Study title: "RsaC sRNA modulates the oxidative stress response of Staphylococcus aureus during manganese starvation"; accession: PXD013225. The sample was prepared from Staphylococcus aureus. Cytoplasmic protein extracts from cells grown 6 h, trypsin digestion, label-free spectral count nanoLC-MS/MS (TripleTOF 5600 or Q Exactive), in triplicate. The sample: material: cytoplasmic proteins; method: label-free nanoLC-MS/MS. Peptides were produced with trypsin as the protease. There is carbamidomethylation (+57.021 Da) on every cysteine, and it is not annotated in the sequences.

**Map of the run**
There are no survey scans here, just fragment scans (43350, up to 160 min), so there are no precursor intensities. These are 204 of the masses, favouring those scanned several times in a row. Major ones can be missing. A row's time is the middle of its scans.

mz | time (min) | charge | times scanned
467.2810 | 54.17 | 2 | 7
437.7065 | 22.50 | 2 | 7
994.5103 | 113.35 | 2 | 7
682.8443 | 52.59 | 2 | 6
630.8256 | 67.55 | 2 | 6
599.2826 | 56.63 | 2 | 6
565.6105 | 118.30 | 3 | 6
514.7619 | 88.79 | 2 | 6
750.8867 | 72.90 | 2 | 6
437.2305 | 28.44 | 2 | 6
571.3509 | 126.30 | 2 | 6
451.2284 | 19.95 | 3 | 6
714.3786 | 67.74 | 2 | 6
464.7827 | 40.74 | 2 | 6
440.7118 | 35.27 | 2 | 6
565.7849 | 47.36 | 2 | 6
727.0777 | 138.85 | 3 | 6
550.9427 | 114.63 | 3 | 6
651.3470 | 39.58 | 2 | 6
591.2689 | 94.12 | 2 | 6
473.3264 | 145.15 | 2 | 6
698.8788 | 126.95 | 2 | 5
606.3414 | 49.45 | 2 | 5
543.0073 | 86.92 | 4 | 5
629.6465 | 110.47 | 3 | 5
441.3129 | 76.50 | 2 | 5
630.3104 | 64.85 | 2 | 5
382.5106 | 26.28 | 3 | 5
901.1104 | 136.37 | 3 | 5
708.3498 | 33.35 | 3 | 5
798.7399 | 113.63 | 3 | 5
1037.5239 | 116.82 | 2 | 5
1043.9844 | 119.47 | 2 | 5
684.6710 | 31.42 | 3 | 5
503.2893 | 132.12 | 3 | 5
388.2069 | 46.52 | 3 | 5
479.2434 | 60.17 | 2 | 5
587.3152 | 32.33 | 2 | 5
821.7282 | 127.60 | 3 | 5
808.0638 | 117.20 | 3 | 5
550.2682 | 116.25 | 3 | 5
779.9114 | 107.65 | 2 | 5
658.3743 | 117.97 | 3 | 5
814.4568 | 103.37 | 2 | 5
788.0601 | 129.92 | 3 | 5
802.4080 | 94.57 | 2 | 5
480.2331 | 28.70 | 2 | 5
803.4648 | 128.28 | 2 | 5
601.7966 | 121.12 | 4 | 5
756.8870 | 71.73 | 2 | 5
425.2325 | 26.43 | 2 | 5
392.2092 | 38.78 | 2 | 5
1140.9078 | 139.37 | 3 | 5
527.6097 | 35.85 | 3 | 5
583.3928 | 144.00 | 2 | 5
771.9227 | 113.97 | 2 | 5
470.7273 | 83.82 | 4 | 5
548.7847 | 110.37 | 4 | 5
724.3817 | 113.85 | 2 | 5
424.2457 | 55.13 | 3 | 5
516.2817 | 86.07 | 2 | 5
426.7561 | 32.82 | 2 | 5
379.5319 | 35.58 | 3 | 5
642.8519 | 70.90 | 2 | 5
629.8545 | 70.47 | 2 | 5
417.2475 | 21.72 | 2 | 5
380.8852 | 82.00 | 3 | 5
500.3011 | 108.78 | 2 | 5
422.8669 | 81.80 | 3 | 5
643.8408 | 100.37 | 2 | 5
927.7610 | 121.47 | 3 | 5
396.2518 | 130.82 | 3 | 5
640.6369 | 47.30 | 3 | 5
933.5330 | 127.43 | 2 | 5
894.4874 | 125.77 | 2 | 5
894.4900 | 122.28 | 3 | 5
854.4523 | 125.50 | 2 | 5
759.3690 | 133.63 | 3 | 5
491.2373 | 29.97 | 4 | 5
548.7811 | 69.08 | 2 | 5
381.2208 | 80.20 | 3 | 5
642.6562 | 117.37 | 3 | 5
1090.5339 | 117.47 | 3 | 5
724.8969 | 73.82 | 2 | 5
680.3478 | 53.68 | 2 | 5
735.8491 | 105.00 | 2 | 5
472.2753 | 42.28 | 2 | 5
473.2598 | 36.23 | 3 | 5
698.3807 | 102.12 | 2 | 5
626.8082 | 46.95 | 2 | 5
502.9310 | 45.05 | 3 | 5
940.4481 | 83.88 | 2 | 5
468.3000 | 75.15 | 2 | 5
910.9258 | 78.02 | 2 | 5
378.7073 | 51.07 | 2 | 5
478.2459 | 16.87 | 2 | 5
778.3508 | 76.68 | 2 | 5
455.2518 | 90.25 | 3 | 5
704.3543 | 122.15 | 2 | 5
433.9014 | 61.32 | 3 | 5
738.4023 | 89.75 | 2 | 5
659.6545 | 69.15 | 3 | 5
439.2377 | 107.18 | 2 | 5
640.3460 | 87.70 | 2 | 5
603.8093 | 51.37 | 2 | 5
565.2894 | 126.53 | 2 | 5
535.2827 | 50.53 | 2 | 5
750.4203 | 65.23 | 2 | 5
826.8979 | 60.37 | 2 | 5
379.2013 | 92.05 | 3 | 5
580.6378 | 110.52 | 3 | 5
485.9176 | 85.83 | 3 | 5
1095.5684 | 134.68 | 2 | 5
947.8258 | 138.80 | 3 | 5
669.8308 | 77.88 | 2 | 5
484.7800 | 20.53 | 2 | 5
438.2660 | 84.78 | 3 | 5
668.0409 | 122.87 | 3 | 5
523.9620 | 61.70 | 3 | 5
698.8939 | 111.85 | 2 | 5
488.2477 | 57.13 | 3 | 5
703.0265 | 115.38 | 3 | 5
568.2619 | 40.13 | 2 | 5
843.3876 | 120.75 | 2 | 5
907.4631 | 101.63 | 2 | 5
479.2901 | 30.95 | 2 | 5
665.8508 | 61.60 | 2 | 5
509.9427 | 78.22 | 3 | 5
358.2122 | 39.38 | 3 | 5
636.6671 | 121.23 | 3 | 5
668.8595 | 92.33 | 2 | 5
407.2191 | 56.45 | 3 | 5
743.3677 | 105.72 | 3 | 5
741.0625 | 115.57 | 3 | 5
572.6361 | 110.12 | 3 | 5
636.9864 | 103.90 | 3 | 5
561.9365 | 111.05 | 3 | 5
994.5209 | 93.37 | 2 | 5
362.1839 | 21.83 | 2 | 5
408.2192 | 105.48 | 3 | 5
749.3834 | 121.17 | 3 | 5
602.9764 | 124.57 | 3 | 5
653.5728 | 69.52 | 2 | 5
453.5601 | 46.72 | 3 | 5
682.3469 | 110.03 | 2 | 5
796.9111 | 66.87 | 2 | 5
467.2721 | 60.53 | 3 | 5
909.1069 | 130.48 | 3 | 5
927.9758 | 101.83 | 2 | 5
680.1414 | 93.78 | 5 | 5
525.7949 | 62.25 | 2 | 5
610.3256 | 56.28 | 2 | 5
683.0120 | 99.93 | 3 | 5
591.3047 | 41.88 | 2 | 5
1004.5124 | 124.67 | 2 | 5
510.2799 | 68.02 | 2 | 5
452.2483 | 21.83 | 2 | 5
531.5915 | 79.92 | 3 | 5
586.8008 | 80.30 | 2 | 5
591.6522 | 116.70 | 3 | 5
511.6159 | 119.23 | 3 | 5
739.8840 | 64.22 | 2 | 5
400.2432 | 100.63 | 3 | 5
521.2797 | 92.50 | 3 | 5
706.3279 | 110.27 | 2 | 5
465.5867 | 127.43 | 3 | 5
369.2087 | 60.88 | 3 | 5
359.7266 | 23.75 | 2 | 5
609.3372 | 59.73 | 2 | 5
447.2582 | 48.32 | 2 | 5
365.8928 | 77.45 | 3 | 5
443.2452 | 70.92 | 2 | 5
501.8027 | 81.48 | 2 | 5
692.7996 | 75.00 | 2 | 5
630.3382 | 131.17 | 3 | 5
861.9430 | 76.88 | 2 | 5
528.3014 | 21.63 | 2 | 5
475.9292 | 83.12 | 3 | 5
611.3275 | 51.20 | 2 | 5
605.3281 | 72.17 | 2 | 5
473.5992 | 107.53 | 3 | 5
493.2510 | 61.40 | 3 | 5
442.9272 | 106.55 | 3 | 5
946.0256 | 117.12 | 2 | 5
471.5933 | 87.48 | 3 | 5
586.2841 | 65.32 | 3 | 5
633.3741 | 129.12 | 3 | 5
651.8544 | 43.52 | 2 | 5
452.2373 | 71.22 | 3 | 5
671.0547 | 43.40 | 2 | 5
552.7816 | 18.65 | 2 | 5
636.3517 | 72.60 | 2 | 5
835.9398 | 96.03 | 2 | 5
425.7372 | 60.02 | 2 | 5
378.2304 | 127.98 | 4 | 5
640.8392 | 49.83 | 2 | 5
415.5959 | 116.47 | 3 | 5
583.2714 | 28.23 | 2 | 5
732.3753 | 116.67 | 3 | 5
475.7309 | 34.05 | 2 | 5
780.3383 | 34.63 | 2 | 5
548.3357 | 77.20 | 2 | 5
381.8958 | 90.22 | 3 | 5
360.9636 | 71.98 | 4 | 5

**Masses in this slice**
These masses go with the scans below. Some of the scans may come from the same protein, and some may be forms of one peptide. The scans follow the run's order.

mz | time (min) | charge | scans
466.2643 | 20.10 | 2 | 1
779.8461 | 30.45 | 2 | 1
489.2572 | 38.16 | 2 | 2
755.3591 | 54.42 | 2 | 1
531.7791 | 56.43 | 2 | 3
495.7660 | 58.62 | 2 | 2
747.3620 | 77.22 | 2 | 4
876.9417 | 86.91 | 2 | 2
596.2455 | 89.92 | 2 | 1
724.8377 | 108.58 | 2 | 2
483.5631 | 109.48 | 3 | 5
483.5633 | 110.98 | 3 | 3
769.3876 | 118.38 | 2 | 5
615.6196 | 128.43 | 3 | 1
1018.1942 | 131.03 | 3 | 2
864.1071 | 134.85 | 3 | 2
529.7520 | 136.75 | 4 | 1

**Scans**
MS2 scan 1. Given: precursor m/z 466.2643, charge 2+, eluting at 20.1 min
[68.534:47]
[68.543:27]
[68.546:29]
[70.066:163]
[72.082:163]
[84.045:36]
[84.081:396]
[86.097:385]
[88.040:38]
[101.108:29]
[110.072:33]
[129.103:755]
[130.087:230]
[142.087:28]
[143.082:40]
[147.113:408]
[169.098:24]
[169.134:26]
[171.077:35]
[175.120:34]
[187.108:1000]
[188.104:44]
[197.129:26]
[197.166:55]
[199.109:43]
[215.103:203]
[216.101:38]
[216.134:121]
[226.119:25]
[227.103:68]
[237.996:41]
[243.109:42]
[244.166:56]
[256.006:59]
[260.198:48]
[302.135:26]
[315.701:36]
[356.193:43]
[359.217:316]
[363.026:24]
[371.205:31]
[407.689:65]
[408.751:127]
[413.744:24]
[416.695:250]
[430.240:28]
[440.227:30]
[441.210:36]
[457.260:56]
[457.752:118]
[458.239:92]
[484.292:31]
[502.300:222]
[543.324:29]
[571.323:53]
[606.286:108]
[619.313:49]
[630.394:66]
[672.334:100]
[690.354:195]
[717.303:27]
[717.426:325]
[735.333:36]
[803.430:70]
Fragment ions: {"y1": 147.113, "y2": 260.198, "y5": 502.300, "y6": 630.394, "y6^2": 315.701, "y7": 717.426, "y7^2": 359.217, "y8^2": 408.751, "b2": 215.103, "b3": 302.135, "b7": 672.334, "y1-H2O": 129.103, "y1-NH3": 130.087, "a1": 88.040, "a2": 187.108, "prec-H2O^2": 457.260, "prec-NH3^2": 457.752, "internal SK": 216.134, "internal GNA": 243.109, "internal GNAI": 356.193, "internal KGNA": 371.205, "imm(V)": 72.082, "imm(K-NH3)": 84.081, "imm(L/I)": 86.097, "imm(K)": 101.108}
Peptide call: DVSKGNAIK - 99%
From: HAD family hydrolase (QU38_13015, A0AA40JL57)

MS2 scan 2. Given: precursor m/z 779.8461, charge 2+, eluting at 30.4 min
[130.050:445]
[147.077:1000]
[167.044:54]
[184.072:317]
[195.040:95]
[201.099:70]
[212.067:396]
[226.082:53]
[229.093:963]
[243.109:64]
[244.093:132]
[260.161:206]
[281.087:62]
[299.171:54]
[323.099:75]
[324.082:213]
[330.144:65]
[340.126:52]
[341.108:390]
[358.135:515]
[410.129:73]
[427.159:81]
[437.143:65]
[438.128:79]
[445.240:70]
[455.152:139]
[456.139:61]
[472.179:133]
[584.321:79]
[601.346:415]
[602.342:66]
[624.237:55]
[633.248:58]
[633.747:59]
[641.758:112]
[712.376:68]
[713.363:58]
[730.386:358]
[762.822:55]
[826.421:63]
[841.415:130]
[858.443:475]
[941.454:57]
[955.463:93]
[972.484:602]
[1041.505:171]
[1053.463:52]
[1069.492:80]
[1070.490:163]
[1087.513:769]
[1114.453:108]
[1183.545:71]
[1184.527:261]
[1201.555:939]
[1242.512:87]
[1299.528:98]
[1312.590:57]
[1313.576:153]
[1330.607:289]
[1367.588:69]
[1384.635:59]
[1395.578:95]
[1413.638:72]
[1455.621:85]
Fragment ions: none made
Peptide call: no reliable match

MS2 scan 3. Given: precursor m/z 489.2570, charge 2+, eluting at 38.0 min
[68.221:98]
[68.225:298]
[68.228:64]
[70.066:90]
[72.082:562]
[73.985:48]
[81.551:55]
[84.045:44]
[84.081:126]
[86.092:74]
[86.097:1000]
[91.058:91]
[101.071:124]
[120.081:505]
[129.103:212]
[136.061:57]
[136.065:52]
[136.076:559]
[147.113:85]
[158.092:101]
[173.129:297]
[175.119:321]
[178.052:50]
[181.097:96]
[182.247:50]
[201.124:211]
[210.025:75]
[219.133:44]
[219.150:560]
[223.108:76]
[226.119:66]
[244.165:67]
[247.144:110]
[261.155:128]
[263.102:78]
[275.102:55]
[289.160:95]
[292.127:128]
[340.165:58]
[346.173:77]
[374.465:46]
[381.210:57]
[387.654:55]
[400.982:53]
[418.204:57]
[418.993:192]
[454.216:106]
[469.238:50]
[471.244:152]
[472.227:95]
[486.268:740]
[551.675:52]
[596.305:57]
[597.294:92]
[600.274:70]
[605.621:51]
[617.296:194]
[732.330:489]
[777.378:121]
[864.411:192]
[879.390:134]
Fragment ions: {"y1": 147.113, "y2": 261.155, "y4": 486.268, "y6": 777.378, "y7": 864.411, "b2": 201.124, "y1-H2O": 129.103, "y4-NH3": 469.238, "y5-NH3": 597.294, "b3-H2O": 346.173, "a2": 173.129, "imm(P)": 70.066, "imm(Q-NH3)": 84.045, "imm(K-NH3)": 84.081, "imm(L/I)": 86.097, "imm(Q)": 101.071, "imm(Y)": 136.076}
Peptide call: LSYQPQNK - 99%
From: NDxxF motif lipoprotein (D7S40_07290, A0A641A8J4)
Another precursor seems to contribute: VFDQAENR [z=2] - y1 175.119, b2 247.144, y2 289.160, y3 418.204, y5 617.296, y6 732.330, y7 879.390

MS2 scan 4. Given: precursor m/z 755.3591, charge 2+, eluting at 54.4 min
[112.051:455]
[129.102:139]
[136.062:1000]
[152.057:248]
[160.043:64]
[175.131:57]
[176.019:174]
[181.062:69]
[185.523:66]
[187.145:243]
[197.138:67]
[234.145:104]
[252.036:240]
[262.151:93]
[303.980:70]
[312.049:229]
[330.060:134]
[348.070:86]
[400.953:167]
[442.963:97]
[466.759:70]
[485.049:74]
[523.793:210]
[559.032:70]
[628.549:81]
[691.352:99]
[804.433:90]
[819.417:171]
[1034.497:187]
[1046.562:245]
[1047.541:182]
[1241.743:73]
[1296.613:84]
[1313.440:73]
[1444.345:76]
Fragment ions: {"y2": 234.145, "y7": 819.417, "y9": 1034.497, "y1-H2O": 129.102, "a2": 187.145}
Peptide call: TINM[Oxidation]TNEEVEVSK - 90%
From: HAD family hydrolase (QU38_13015, A0AA40JL57)

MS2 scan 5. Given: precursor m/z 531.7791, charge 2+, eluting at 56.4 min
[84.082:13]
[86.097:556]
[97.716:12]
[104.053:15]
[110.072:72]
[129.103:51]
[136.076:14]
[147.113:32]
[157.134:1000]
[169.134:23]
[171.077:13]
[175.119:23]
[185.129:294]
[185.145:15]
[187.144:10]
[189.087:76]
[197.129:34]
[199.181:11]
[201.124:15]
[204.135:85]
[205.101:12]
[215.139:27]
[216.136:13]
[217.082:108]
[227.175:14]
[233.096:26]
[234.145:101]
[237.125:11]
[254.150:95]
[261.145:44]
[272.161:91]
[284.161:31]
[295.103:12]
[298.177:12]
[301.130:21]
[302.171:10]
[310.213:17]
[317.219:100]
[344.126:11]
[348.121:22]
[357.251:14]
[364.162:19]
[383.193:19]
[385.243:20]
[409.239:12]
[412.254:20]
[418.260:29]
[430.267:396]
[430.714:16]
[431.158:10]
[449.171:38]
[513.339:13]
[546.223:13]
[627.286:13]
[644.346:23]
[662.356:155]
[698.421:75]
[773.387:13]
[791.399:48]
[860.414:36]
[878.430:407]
Fragment ions: {"y1": 147.113, "y2": 234.145, "y4": 430.267, "y6": 662.356, "y7": 791.399, "y8": 878.430, "b2": 185.129, "b3": 272.161, "y1-H2O": 129.103, "y2-H2O": 216.136, "y4-H2O": 412.254, "y6-H2O": 644.346, "y7-H2O": 773.387, "y8-H2O": 860.414, "y8-H2O^2": 430.714, "b3-H2O": 254.150, "b4-H2O": 383.193, "a2": 157.134, "internal PV-CO": 169.134, "internal SE-CO": 189.087, "internal PV": 197.129, "internal IS": 201.124, "internal MT-CO": 205.101, "internal SE": 217.082, "internal MT": 233.096, "internal PVS": 284.161, "internal TPV": 298.177, "internal SEM": 348.121, "internal SEMT": 449.171, "imm(K-NH3)": 84.082, "imm(L/I)": 86.097, "imm(M)": 104.053}
Peptide call: AISEMTPVSK - 99%
From: 33 kDa chaperonin (hslO, P64400)

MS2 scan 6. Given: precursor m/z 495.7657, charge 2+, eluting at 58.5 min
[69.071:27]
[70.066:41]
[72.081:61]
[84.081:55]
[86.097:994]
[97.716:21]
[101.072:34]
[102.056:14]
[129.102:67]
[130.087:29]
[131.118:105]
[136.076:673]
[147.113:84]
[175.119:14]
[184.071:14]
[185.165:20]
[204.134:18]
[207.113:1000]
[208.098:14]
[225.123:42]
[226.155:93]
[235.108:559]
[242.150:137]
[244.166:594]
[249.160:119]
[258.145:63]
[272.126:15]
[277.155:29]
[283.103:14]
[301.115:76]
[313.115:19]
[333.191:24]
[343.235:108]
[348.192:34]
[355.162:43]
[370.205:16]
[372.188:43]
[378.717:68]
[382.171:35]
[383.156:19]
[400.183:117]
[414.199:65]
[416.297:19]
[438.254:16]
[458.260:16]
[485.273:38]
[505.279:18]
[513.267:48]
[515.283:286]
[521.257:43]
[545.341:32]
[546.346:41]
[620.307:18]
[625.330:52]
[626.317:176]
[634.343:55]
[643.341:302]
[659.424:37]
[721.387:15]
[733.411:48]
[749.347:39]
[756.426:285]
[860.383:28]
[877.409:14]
Fragment ions: {"y1": 147.113, "y2": 244.166, "y3": 343.235, "y4": 458.260, "y5": 515.283, "y5^2": 258.145, "y6": 643.341, "y7": 756.426, "y7^2": 378.717, "b2": 235.108, "b3": 348.192, "y1-H2O": 129.102, "y1-NH3": 130.087, "y2-H2O": 226.155, "y6-H2O": 625.330, "y6-NH3": 626.317, "y7-NH3^2": 370.205, "a2": 207.113, "internal IQ": 242.150, "internal YI-CO": 249.160, "internal GDV": 272.126, "internal YI": 277.155, "internal QGD": 301.115, "internal QGDV": 400.183, "internal IQGD": 414.199, "imm(P)": 70.066, "imm(V)": 72.081, "imm(K-NH3)": 84.081, "imm(L/I)": 86.097, "imm(Q)": 101.072, "imm(Y)": 136.076}
Peptide call: AYIQGDVPK - 99%
From: HAD family hydrolase (QU38_13015, A0AA40JL57)

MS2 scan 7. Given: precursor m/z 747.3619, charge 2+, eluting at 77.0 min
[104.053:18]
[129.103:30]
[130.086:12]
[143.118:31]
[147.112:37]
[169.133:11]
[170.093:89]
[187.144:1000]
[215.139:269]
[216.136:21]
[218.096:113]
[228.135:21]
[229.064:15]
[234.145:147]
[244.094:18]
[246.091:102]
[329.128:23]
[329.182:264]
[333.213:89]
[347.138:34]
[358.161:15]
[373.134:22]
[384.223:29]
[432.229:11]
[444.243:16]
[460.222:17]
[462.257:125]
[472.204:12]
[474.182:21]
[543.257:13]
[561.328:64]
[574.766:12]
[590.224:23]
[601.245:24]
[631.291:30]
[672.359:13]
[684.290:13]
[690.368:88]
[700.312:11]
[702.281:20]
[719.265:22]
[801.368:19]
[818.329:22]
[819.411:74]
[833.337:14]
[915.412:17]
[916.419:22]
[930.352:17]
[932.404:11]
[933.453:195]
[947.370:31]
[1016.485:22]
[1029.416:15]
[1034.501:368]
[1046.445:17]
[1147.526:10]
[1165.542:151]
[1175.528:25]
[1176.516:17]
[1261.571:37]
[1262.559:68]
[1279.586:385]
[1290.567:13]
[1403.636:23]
Compared with scan 4, this peptide measures about 15.99 Da lighter. Shared peaks include that scan's y2, y7 and y9.
Fragment ions: {"y1": 147.112, "y2": 234.145, "y3": 333.213, "y4": 462.257, "y5": 561.328, "y6": 690.368, "y7": 819.411, "y8": 933.453, "y9": 1034.501, "y10": 1165.542, "y11": 1279.586, "b2": 215.139, "b3": 329.182, "b4": 460.222, "y1-H2O": 129.103, "y1-NH3": 130.086, "y2-H2O": 216.136, "y4-H2O": 444.243, "y6-H2O": 672.359, "y8-NH3": 916.419, "y9-H2O": 1016.485, "y10-H2O": 1147.526, "y10-NH3^2": 574.766, "y11-H2O": 1261.571, "y11-NH3": 1262.559, "y11-H2O^2": 631.291, "b5-H2O": 543.257, "a2": 187.144, "a4": 432.229, "internal NM-CO": 218.096, "internal IN": 228.135, "internal NE": 244.094, "internal NM": 246.091, "internal NMT-H2O": 329.128, "internal NMT": 347.138, "internal EEV": 358.161, "internal NEE": 373.134, "internal NEEV": 472.204, "internal TNEE": 474.182, "imm(M)": 104.053}
Peptide call: TINMTNEEVEVSK - 99%
From: HAD family hydrolase (QU38_13015, A0AA40JL57)

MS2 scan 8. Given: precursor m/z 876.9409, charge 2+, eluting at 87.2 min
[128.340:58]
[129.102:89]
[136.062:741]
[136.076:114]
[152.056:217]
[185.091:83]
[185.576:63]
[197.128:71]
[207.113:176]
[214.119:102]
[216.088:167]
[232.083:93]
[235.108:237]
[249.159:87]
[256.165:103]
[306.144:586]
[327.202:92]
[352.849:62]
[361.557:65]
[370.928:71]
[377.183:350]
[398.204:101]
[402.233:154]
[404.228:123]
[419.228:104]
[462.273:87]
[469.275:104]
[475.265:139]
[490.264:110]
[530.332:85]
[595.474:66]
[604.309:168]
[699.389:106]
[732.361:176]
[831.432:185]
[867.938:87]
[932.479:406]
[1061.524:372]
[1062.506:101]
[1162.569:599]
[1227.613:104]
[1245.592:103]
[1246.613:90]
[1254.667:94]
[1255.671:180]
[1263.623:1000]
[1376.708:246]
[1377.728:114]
Fragment ions: {"y3": 404.228, "y4": 475.265, "y5": 604.309, "y6": 732.361, "y7": 831.432, "y8": 932.479, "y9": 1061.524, "y10": 1162.569, "y11": 1263.623, "y12": 1376.708, "b2": 235.108, "b3": 306.144, "b4": 377.183, "b5": 490.264, "y11-H2O": 1245.592, "y11-NH3": 1246.613, "a2": 207.113, "a5": 462.273, "prec-H2O^2": 867.938, "internal AAL": 256.165, "internal YAAL": 419.228, "imm(Y)": 136.076}
Peptide call: AYAALTTETVQEAQTR - 99%
From: 33 kDa chaperonin (hslO, P64400)

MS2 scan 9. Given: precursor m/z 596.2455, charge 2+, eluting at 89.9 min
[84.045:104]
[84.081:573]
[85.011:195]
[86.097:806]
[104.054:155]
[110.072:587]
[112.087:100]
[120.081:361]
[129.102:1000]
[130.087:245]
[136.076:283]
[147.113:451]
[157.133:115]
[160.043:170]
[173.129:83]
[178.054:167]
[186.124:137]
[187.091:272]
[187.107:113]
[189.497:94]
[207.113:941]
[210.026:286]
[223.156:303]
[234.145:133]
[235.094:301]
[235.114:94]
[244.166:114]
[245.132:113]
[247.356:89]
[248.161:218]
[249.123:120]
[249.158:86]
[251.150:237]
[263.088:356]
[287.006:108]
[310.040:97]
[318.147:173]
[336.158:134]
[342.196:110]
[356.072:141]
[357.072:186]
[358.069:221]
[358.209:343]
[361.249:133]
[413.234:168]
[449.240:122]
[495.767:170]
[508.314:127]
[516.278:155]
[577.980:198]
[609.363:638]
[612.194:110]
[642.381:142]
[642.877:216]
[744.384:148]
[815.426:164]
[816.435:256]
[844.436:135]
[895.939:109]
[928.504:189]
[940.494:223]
Fragment ions: none made
Peptide call: unassigned

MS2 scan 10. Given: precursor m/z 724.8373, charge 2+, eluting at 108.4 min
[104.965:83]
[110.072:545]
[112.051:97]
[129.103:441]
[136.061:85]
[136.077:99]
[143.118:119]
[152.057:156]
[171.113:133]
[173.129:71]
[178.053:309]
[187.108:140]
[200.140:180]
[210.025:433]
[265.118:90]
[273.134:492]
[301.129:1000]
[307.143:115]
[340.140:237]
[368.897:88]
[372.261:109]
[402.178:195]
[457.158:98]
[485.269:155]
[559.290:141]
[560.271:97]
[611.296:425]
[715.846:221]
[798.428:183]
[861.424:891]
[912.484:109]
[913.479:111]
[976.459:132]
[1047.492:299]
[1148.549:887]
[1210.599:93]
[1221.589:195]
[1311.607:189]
Fragment ions: {"y9": 861.424, "y10": 1047.492, "y11": 1148.549, "y12": 1311.607, "b2": 301.129, "b3": 402.178, "a2": 273.134, "internal YT": 265.118, "imm(H)": 110.072, "imm(Y)": 136.077}
Peptide call: HYTWPTASAAMGR - 90%
From: 33 kDa chaperonin (hslO, P64400)

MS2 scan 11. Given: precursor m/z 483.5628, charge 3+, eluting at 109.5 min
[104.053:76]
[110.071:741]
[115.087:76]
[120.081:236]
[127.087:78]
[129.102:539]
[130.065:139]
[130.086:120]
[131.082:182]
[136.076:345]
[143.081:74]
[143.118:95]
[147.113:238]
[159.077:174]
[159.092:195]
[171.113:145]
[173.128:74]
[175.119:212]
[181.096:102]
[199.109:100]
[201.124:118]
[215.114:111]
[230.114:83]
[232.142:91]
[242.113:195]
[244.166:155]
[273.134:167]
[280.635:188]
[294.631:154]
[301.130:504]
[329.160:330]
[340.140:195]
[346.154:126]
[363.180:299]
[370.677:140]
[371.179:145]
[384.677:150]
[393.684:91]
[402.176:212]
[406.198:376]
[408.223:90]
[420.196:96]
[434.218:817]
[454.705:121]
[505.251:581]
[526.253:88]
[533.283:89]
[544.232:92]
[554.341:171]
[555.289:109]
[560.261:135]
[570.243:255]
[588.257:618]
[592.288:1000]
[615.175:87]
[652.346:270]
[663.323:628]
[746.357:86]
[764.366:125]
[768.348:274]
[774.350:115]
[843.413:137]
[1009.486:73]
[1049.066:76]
Fragment ions: {"y1": 175.119, "y2": 232.142, "y3": 363.180, "y4": 434.218, "y5": 505.251, "y6": 592.288, "y7": 663.323, "y8": 764.366, "b2": 301.130, "b3": 402.176, "b4": 588.257, "b4^2": 294.631, "b6^2": 393.684, "y2-NH3": 215.114, "y3-NH3": 346.154, "y8-H2O": 746.357, "y9-H2O": 843.413, "b4-H2O": 570.243, "b6-H2O": 768.348, "b6-H2O^2": 384.677, "b7-H2O^2": 420.196, "a2": 273.134, "a4": 560.261, "internal AA-CO": 115.087, "internal AS-CO": 131.082, "internal AA": 143.081, "internal AS": 159.077, "internal PT-CO": 171.113, "internal PT-H2O": 181.096, "internal PT": 199.109, "internal ASA": 230.114, "imm(M)": 104.053, "imm(H)": 110.071, "imm(Y)": 136.076, "imm(W)": 159.092}
Peptide call: HYTWPTASAAMGR - 99%
From: 33 kDa chaperonin (hslO, P64400)

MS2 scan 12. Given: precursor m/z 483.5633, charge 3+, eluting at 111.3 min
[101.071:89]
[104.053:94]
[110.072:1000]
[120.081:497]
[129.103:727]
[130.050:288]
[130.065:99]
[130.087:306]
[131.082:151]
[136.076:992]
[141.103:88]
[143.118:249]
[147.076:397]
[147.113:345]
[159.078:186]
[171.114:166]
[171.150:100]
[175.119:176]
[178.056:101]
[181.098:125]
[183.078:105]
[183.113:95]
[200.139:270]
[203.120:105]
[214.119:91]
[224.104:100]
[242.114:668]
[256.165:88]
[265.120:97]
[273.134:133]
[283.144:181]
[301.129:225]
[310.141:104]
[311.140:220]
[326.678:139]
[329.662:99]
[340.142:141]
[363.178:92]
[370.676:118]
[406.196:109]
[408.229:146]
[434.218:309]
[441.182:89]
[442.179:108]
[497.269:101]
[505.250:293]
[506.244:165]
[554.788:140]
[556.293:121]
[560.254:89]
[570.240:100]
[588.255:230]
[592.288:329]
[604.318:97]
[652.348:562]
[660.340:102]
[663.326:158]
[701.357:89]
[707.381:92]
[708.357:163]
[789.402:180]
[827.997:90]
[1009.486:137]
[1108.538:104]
The same precursor as scan 11, but 2 min later. Recurring here: scan 11's b2, b4, y1, y3, y4, y5, y6 and y7.
Fragment ions: {"y1": 175.119, "y3": 363.178, "y4": 434.218, "y5": 505.250, "y6": 592.288, "y7": 663.326, "b2": 301.129, "b4": 588.255, "b4-H2O": 570.240, "a2": 273.134, "imm(M)": 104.053, "imm(H)": 110.072, "imm(Y)": 136.076}
Peptide call: HYTWPTASAAMGR - 99%
From: 33 kDa chaperonin (hslO, P64400)

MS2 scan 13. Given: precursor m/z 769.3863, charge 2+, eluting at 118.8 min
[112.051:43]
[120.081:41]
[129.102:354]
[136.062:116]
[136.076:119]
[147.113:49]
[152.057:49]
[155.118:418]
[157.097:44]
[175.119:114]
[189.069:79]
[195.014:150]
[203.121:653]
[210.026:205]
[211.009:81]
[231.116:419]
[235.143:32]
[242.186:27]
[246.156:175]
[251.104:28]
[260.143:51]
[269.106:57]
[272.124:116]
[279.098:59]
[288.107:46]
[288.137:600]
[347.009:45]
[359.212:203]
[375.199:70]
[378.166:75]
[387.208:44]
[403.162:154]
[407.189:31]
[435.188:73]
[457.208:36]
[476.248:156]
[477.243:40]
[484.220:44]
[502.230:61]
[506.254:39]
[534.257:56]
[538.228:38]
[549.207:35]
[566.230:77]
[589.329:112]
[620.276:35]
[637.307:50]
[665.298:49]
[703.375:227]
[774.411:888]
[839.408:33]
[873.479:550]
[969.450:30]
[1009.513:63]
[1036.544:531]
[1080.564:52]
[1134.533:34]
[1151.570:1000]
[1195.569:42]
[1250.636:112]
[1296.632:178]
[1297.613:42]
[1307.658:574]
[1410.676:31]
Fragment ions: {"y1": 175.119, "y2": 246.156, "y3": 375.199, "y4": 476.248, "y5": 589.329, "y6": 703.375, "y7": 774.411, "y8": 873.479, "y9": 1036.544, "y10": 1151.570, "y11": 1250.636, "y12": 1307.658, "b2": 231.116, "b3": 288.137, "b4": 387.208, "b5": 502.230, "b6": 665.298, "y10-NH3": 1134.533, "b5-H2O": 484.220, "a2": 203.121, "a3": 260.143, "a4": 359.212, "internal GV-CO": 129.102, "internal GV": 157.097, "internal MG": 189.069, "internal DY-CO": 251.104, "internal GVD": 272.124, "internal DY": 279.098, "internal VDY": 378.166, "internal MGVD": 403.162, "internal GVDY": 435.188, "imm(Y)": 136.076}
Peptide call: VMGVDYVANITEAR - 99%
From: HAD family hydrolase (QU38_13015, A0AA40JL57)

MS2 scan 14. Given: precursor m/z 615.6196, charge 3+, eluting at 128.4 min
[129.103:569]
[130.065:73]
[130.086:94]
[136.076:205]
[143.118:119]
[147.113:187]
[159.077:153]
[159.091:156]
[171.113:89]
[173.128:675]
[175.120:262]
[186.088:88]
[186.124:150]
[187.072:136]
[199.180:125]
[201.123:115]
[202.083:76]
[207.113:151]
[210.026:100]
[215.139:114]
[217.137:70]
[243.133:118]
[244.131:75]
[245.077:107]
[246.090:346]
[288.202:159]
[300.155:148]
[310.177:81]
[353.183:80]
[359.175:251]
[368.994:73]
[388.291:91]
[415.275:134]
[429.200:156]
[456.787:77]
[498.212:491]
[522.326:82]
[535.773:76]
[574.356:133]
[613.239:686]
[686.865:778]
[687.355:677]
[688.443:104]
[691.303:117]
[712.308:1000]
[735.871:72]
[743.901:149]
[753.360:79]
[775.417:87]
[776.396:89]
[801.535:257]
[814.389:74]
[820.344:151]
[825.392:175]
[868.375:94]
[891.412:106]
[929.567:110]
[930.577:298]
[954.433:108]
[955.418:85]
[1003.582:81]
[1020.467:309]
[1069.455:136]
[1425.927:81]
Fragment ions: {"y1": 175.120, "y3": 498.212, "y4": 613.239, "y5": 712.308, "y6": 825.392, "y7": 954.433, "y8": 1069.455, "b2": 201.123, "b7": 776.396, "b8": 891.412, "b9": 1020.467, "a2": 173.128, "imm(Y)": 136.076}
Peptide call: SIGKQDFDEIVDYCR - 99%
From: HAD family hydrolase (QU38_13015, A0AA40JL57)

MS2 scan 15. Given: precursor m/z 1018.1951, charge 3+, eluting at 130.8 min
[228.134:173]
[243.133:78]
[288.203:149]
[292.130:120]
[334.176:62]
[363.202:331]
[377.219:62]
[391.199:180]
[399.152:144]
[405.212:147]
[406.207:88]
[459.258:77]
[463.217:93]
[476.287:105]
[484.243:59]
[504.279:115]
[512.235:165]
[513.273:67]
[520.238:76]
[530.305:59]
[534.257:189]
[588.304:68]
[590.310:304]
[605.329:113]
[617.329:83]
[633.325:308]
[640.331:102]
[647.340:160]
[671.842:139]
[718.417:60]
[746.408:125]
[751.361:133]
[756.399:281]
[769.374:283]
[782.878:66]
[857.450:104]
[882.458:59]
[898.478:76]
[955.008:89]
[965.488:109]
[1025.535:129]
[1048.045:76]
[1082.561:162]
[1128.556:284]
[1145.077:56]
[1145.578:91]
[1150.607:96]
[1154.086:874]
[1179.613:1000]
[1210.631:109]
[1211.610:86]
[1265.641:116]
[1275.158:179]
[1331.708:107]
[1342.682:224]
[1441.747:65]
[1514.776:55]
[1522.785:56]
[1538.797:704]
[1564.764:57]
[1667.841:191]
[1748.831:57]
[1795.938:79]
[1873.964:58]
Fragment ions: {"y4": 530.305, "y6": 756.399, "y7": 857.450, "y9": 1025.535, "y9^2": 513.273, "y10": 1082.561, "y11": 1179.613, "y11^2": 590.310, "y12": 1342.682, "y12^2": 671.842, "y13": 1441.747, "y14": 1538.797, "y15": 1667.841, "y16": 1795.938, "y16^2": 898.478, "y17^2": 955.008, "y19^2": 1048.045, "y21^2": 1154.086, "y22^2": 1210.631, "y23^2": 1275.158, "b3": 228.134, "b4": 391.199, "b5": 504.279, "b6": 633.325, "b7": 746.408, "b14": 1514.776, "b17": 1873.964, "y21-H2O^2": 1145.077, "y21-NH3^2": 1145.578, "a4": 363.202, "a5": 476.287, "a6": 605.329, "a7": 718.417, "internal IE": 243.133, "internal AGY": 292.130, "internal GYI": 334.176, "internal PDAD": 399.152, "internal AGYI": 405.212, "internal GYIE": 463.217, "internal PDADI": 512.235, "internal PDADIK": 640.331}
Peptide call: VAGYIEIPDADIKEPVYPGPATPEQLNR - 99%
From: Class A sortase SrtA (G6Y33_03870, A0A6G4Z306)
Another precursor seems to contribute: AAEELEKDGYSVEVIDLR [z=2] - y2 288.203, y10 1150.607, y11 1265.641, y13 1522.785, b16 1748.831

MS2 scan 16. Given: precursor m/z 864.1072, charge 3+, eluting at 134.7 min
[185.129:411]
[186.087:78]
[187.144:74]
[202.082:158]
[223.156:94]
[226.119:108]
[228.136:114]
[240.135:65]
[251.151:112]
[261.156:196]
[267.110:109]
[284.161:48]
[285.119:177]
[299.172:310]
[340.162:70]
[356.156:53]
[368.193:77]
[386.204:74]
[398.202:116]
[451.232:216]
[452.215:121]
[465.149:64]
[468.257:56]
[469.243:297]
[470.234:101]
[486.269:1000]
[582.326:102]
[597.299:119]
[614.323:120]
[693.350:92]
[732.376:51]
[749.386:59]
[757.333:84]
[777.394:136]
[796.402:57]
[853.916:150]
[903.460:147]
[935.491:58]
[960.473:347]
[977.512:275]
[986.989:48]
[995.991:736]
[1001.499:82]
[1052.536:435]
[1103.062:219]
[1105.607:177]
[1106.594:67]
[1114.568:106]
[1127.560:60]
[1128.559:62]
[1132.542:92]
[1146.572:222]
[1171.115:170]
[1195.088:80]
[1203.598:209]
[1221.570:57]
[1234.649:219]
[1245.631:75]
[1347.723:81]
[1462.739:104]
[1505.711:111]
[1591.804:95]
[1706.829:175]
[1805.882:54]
Against scan 3, the neutral mass is about 1612.80 Da heavier. The peaks in common include scan 3's y2, y4 and y6.
Fragment ions: {"y2": 261.156, "y4": 486.269, "y5": 614.323, "y6": 777.394, "y8": 977.512, "y9": 1105.607, "y10": 1234.649, "y11": 1347.723, "y12": 1462.739, "y13": 1591.804, "y13^2": 796.402, "y14": 1706.829, "y14^2": 853.916, "y15": 1805.882, "y15^2": 903.460, "y16^2": 960.473, "y17^2": 995.991, "y18^2": 1052.536, "y19^2": 1103.062, "y20^2": 1146.572, "y21^2": 1203.598, "b2": 185.129, "b3": 299.172, "b4": 386.204, "b11": 1128.559, "y4-H2O": 468.257, "y5-NH3": 597.299, "y17-H2O^2": 986.989, "y21-NH3^2": 1195.088, "b4-H2O": 368.193, "b5-H2O": 469.243, "b6-H2O": 582.326, "internal AN": 186.087, "internal NS": 202.082, "internal QP": 226.119, "internal LN": 228.136, "internal PQN": 340.162}
Peptide call: ALNSTIANVDEDIEKLSYQPQNK - 99%
From: NDxxF motif lipoprotein (D7S40_07290, A0A641A8J4)

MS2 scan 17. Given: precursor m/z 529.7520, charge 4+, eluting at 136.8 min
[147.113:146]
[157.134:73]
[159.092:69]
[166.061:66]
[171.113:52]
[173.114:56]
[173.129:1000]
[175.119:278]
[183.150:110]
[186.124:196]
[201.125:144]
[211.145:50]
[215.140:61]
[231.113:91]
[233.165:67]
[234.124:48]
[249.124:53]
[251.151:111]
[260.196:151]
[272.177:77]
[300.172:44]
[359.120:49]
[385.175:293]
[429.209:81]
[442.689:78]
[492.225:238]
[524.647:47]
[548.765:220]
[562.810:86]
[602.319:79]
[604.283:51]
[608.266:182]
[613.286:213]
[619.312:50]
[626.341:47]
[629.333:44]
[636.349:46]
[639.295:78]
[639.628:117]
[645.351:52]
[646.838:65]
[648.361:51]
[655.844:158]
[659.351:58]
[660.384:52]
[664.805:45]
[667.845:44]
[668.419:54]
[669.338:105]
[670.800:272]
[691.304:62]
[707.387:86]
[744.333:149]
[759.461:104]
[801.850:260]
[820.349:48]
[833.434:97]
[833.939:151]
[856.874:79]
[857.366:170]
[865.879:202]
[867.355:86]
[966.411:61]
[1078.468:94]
Fragment ions: {"y1": 175.119, "y5^2": 385.175, "y6^2": 442.689, "y7^2": 492.225, "y8^2": 548.765, "y9^2": 613.286, "y10^2": 670.800, "y11^2": 744.333, "y12^2": 801.850, "y13^2": 865.879, "y15^3": 639.295, "b2": 201.125, "b6": 629.333, "y6-NH3": 867.355, "y7-NH3": 966.411, "y9-H2O^2": 604.283, "y13-H2O^2": 856.874, "y13-NH3^2": 857.366, "a2": 173.129, "internal IG": 171.113, "internal GK": 186.124, "internal GKQD": 429.209, "y15^3 isotope": 639.628}
Peptide call: SIGKQDFDEIVDYCRDR - 99%
From: HAD family hydrolase (QU38_13015, A0AA40JL57)

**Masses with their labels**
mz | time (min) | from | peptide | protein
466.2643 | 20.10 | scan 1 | DVSKGNAIK | HAD family hydrolase (A0AA40JL57)
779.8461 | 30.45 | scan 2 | unlabelled | -
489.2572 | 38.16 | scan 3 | LSYQPQNK | NDxxF motif lipoprotein (A0A641A8J4)
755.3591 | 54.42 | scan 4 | TINM[Oxidation]TNEEVEVSK | HAD family hydrolase (A0AA40JL57)
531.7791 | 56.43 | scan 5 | AISEMTPVSK | hslO
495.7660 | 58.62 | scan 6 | AYIQGDVPK | HAD family hydrolase (A0AA40JL57)
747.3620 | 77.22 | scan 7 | TINMTNEEVEVSK | HAD family hydrolase (A0AA40JL57)
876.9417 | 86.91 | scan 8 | AYAALTTETVQEAQTR | hslO
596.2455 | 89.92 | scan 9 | unlabelled | -
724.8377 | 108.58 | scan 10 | HYTWPTASAAMGR | hslO
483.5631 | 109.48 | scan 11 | HYTWPTASAAMGR | hslO
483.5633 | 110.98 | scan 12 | HYTWPTASAAMGR | hslO
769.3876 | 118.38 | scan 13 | VMGVDYVANITEAR | HAD family hydrolase (A0AA40JL57)
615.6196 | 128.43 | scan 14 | SIGKQDFDEIVDYCR | HAD family hydrolase (A0AA40JL57)
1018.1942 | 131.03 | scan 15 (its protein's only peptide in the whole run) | VAGYIEIPDADIKEPVYPGPATPEQLNR | Class A sortase SrtA (A0A6G4Z306) (rests on one peptide)
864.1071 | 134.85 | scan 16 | ALNSTIANVDEDIEKLSYQPQNK | NDxxF motif lipoprotein (A0A641A8J4)
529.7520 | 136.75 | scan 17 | SIGKQDFDEIVDYCRDR | HAD family hydrolase (A0AA40JL57)

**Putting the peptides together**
- Scans 1, 4, 6, 7, 13, 14 and 17: 6 peptides of HAD family hydrolase (QU38_13015, A0AA40JL57). These scans cover residues 75-104, 144-166 and 193-201 of its 267 residues.
- Scans 3 and 16: 2 peptides of NDxxF motif lipoprotein (D7S40_07290, A0A641A8J4). These scans cover residues 148-170 of its 208 residues.
- Scans 5, 8, 10, 11 and 12: 3 peptides of 33 kDa chaperonin (hslO, P64400). These scans cover residues 18-46 and 196-205 of its 293 residues.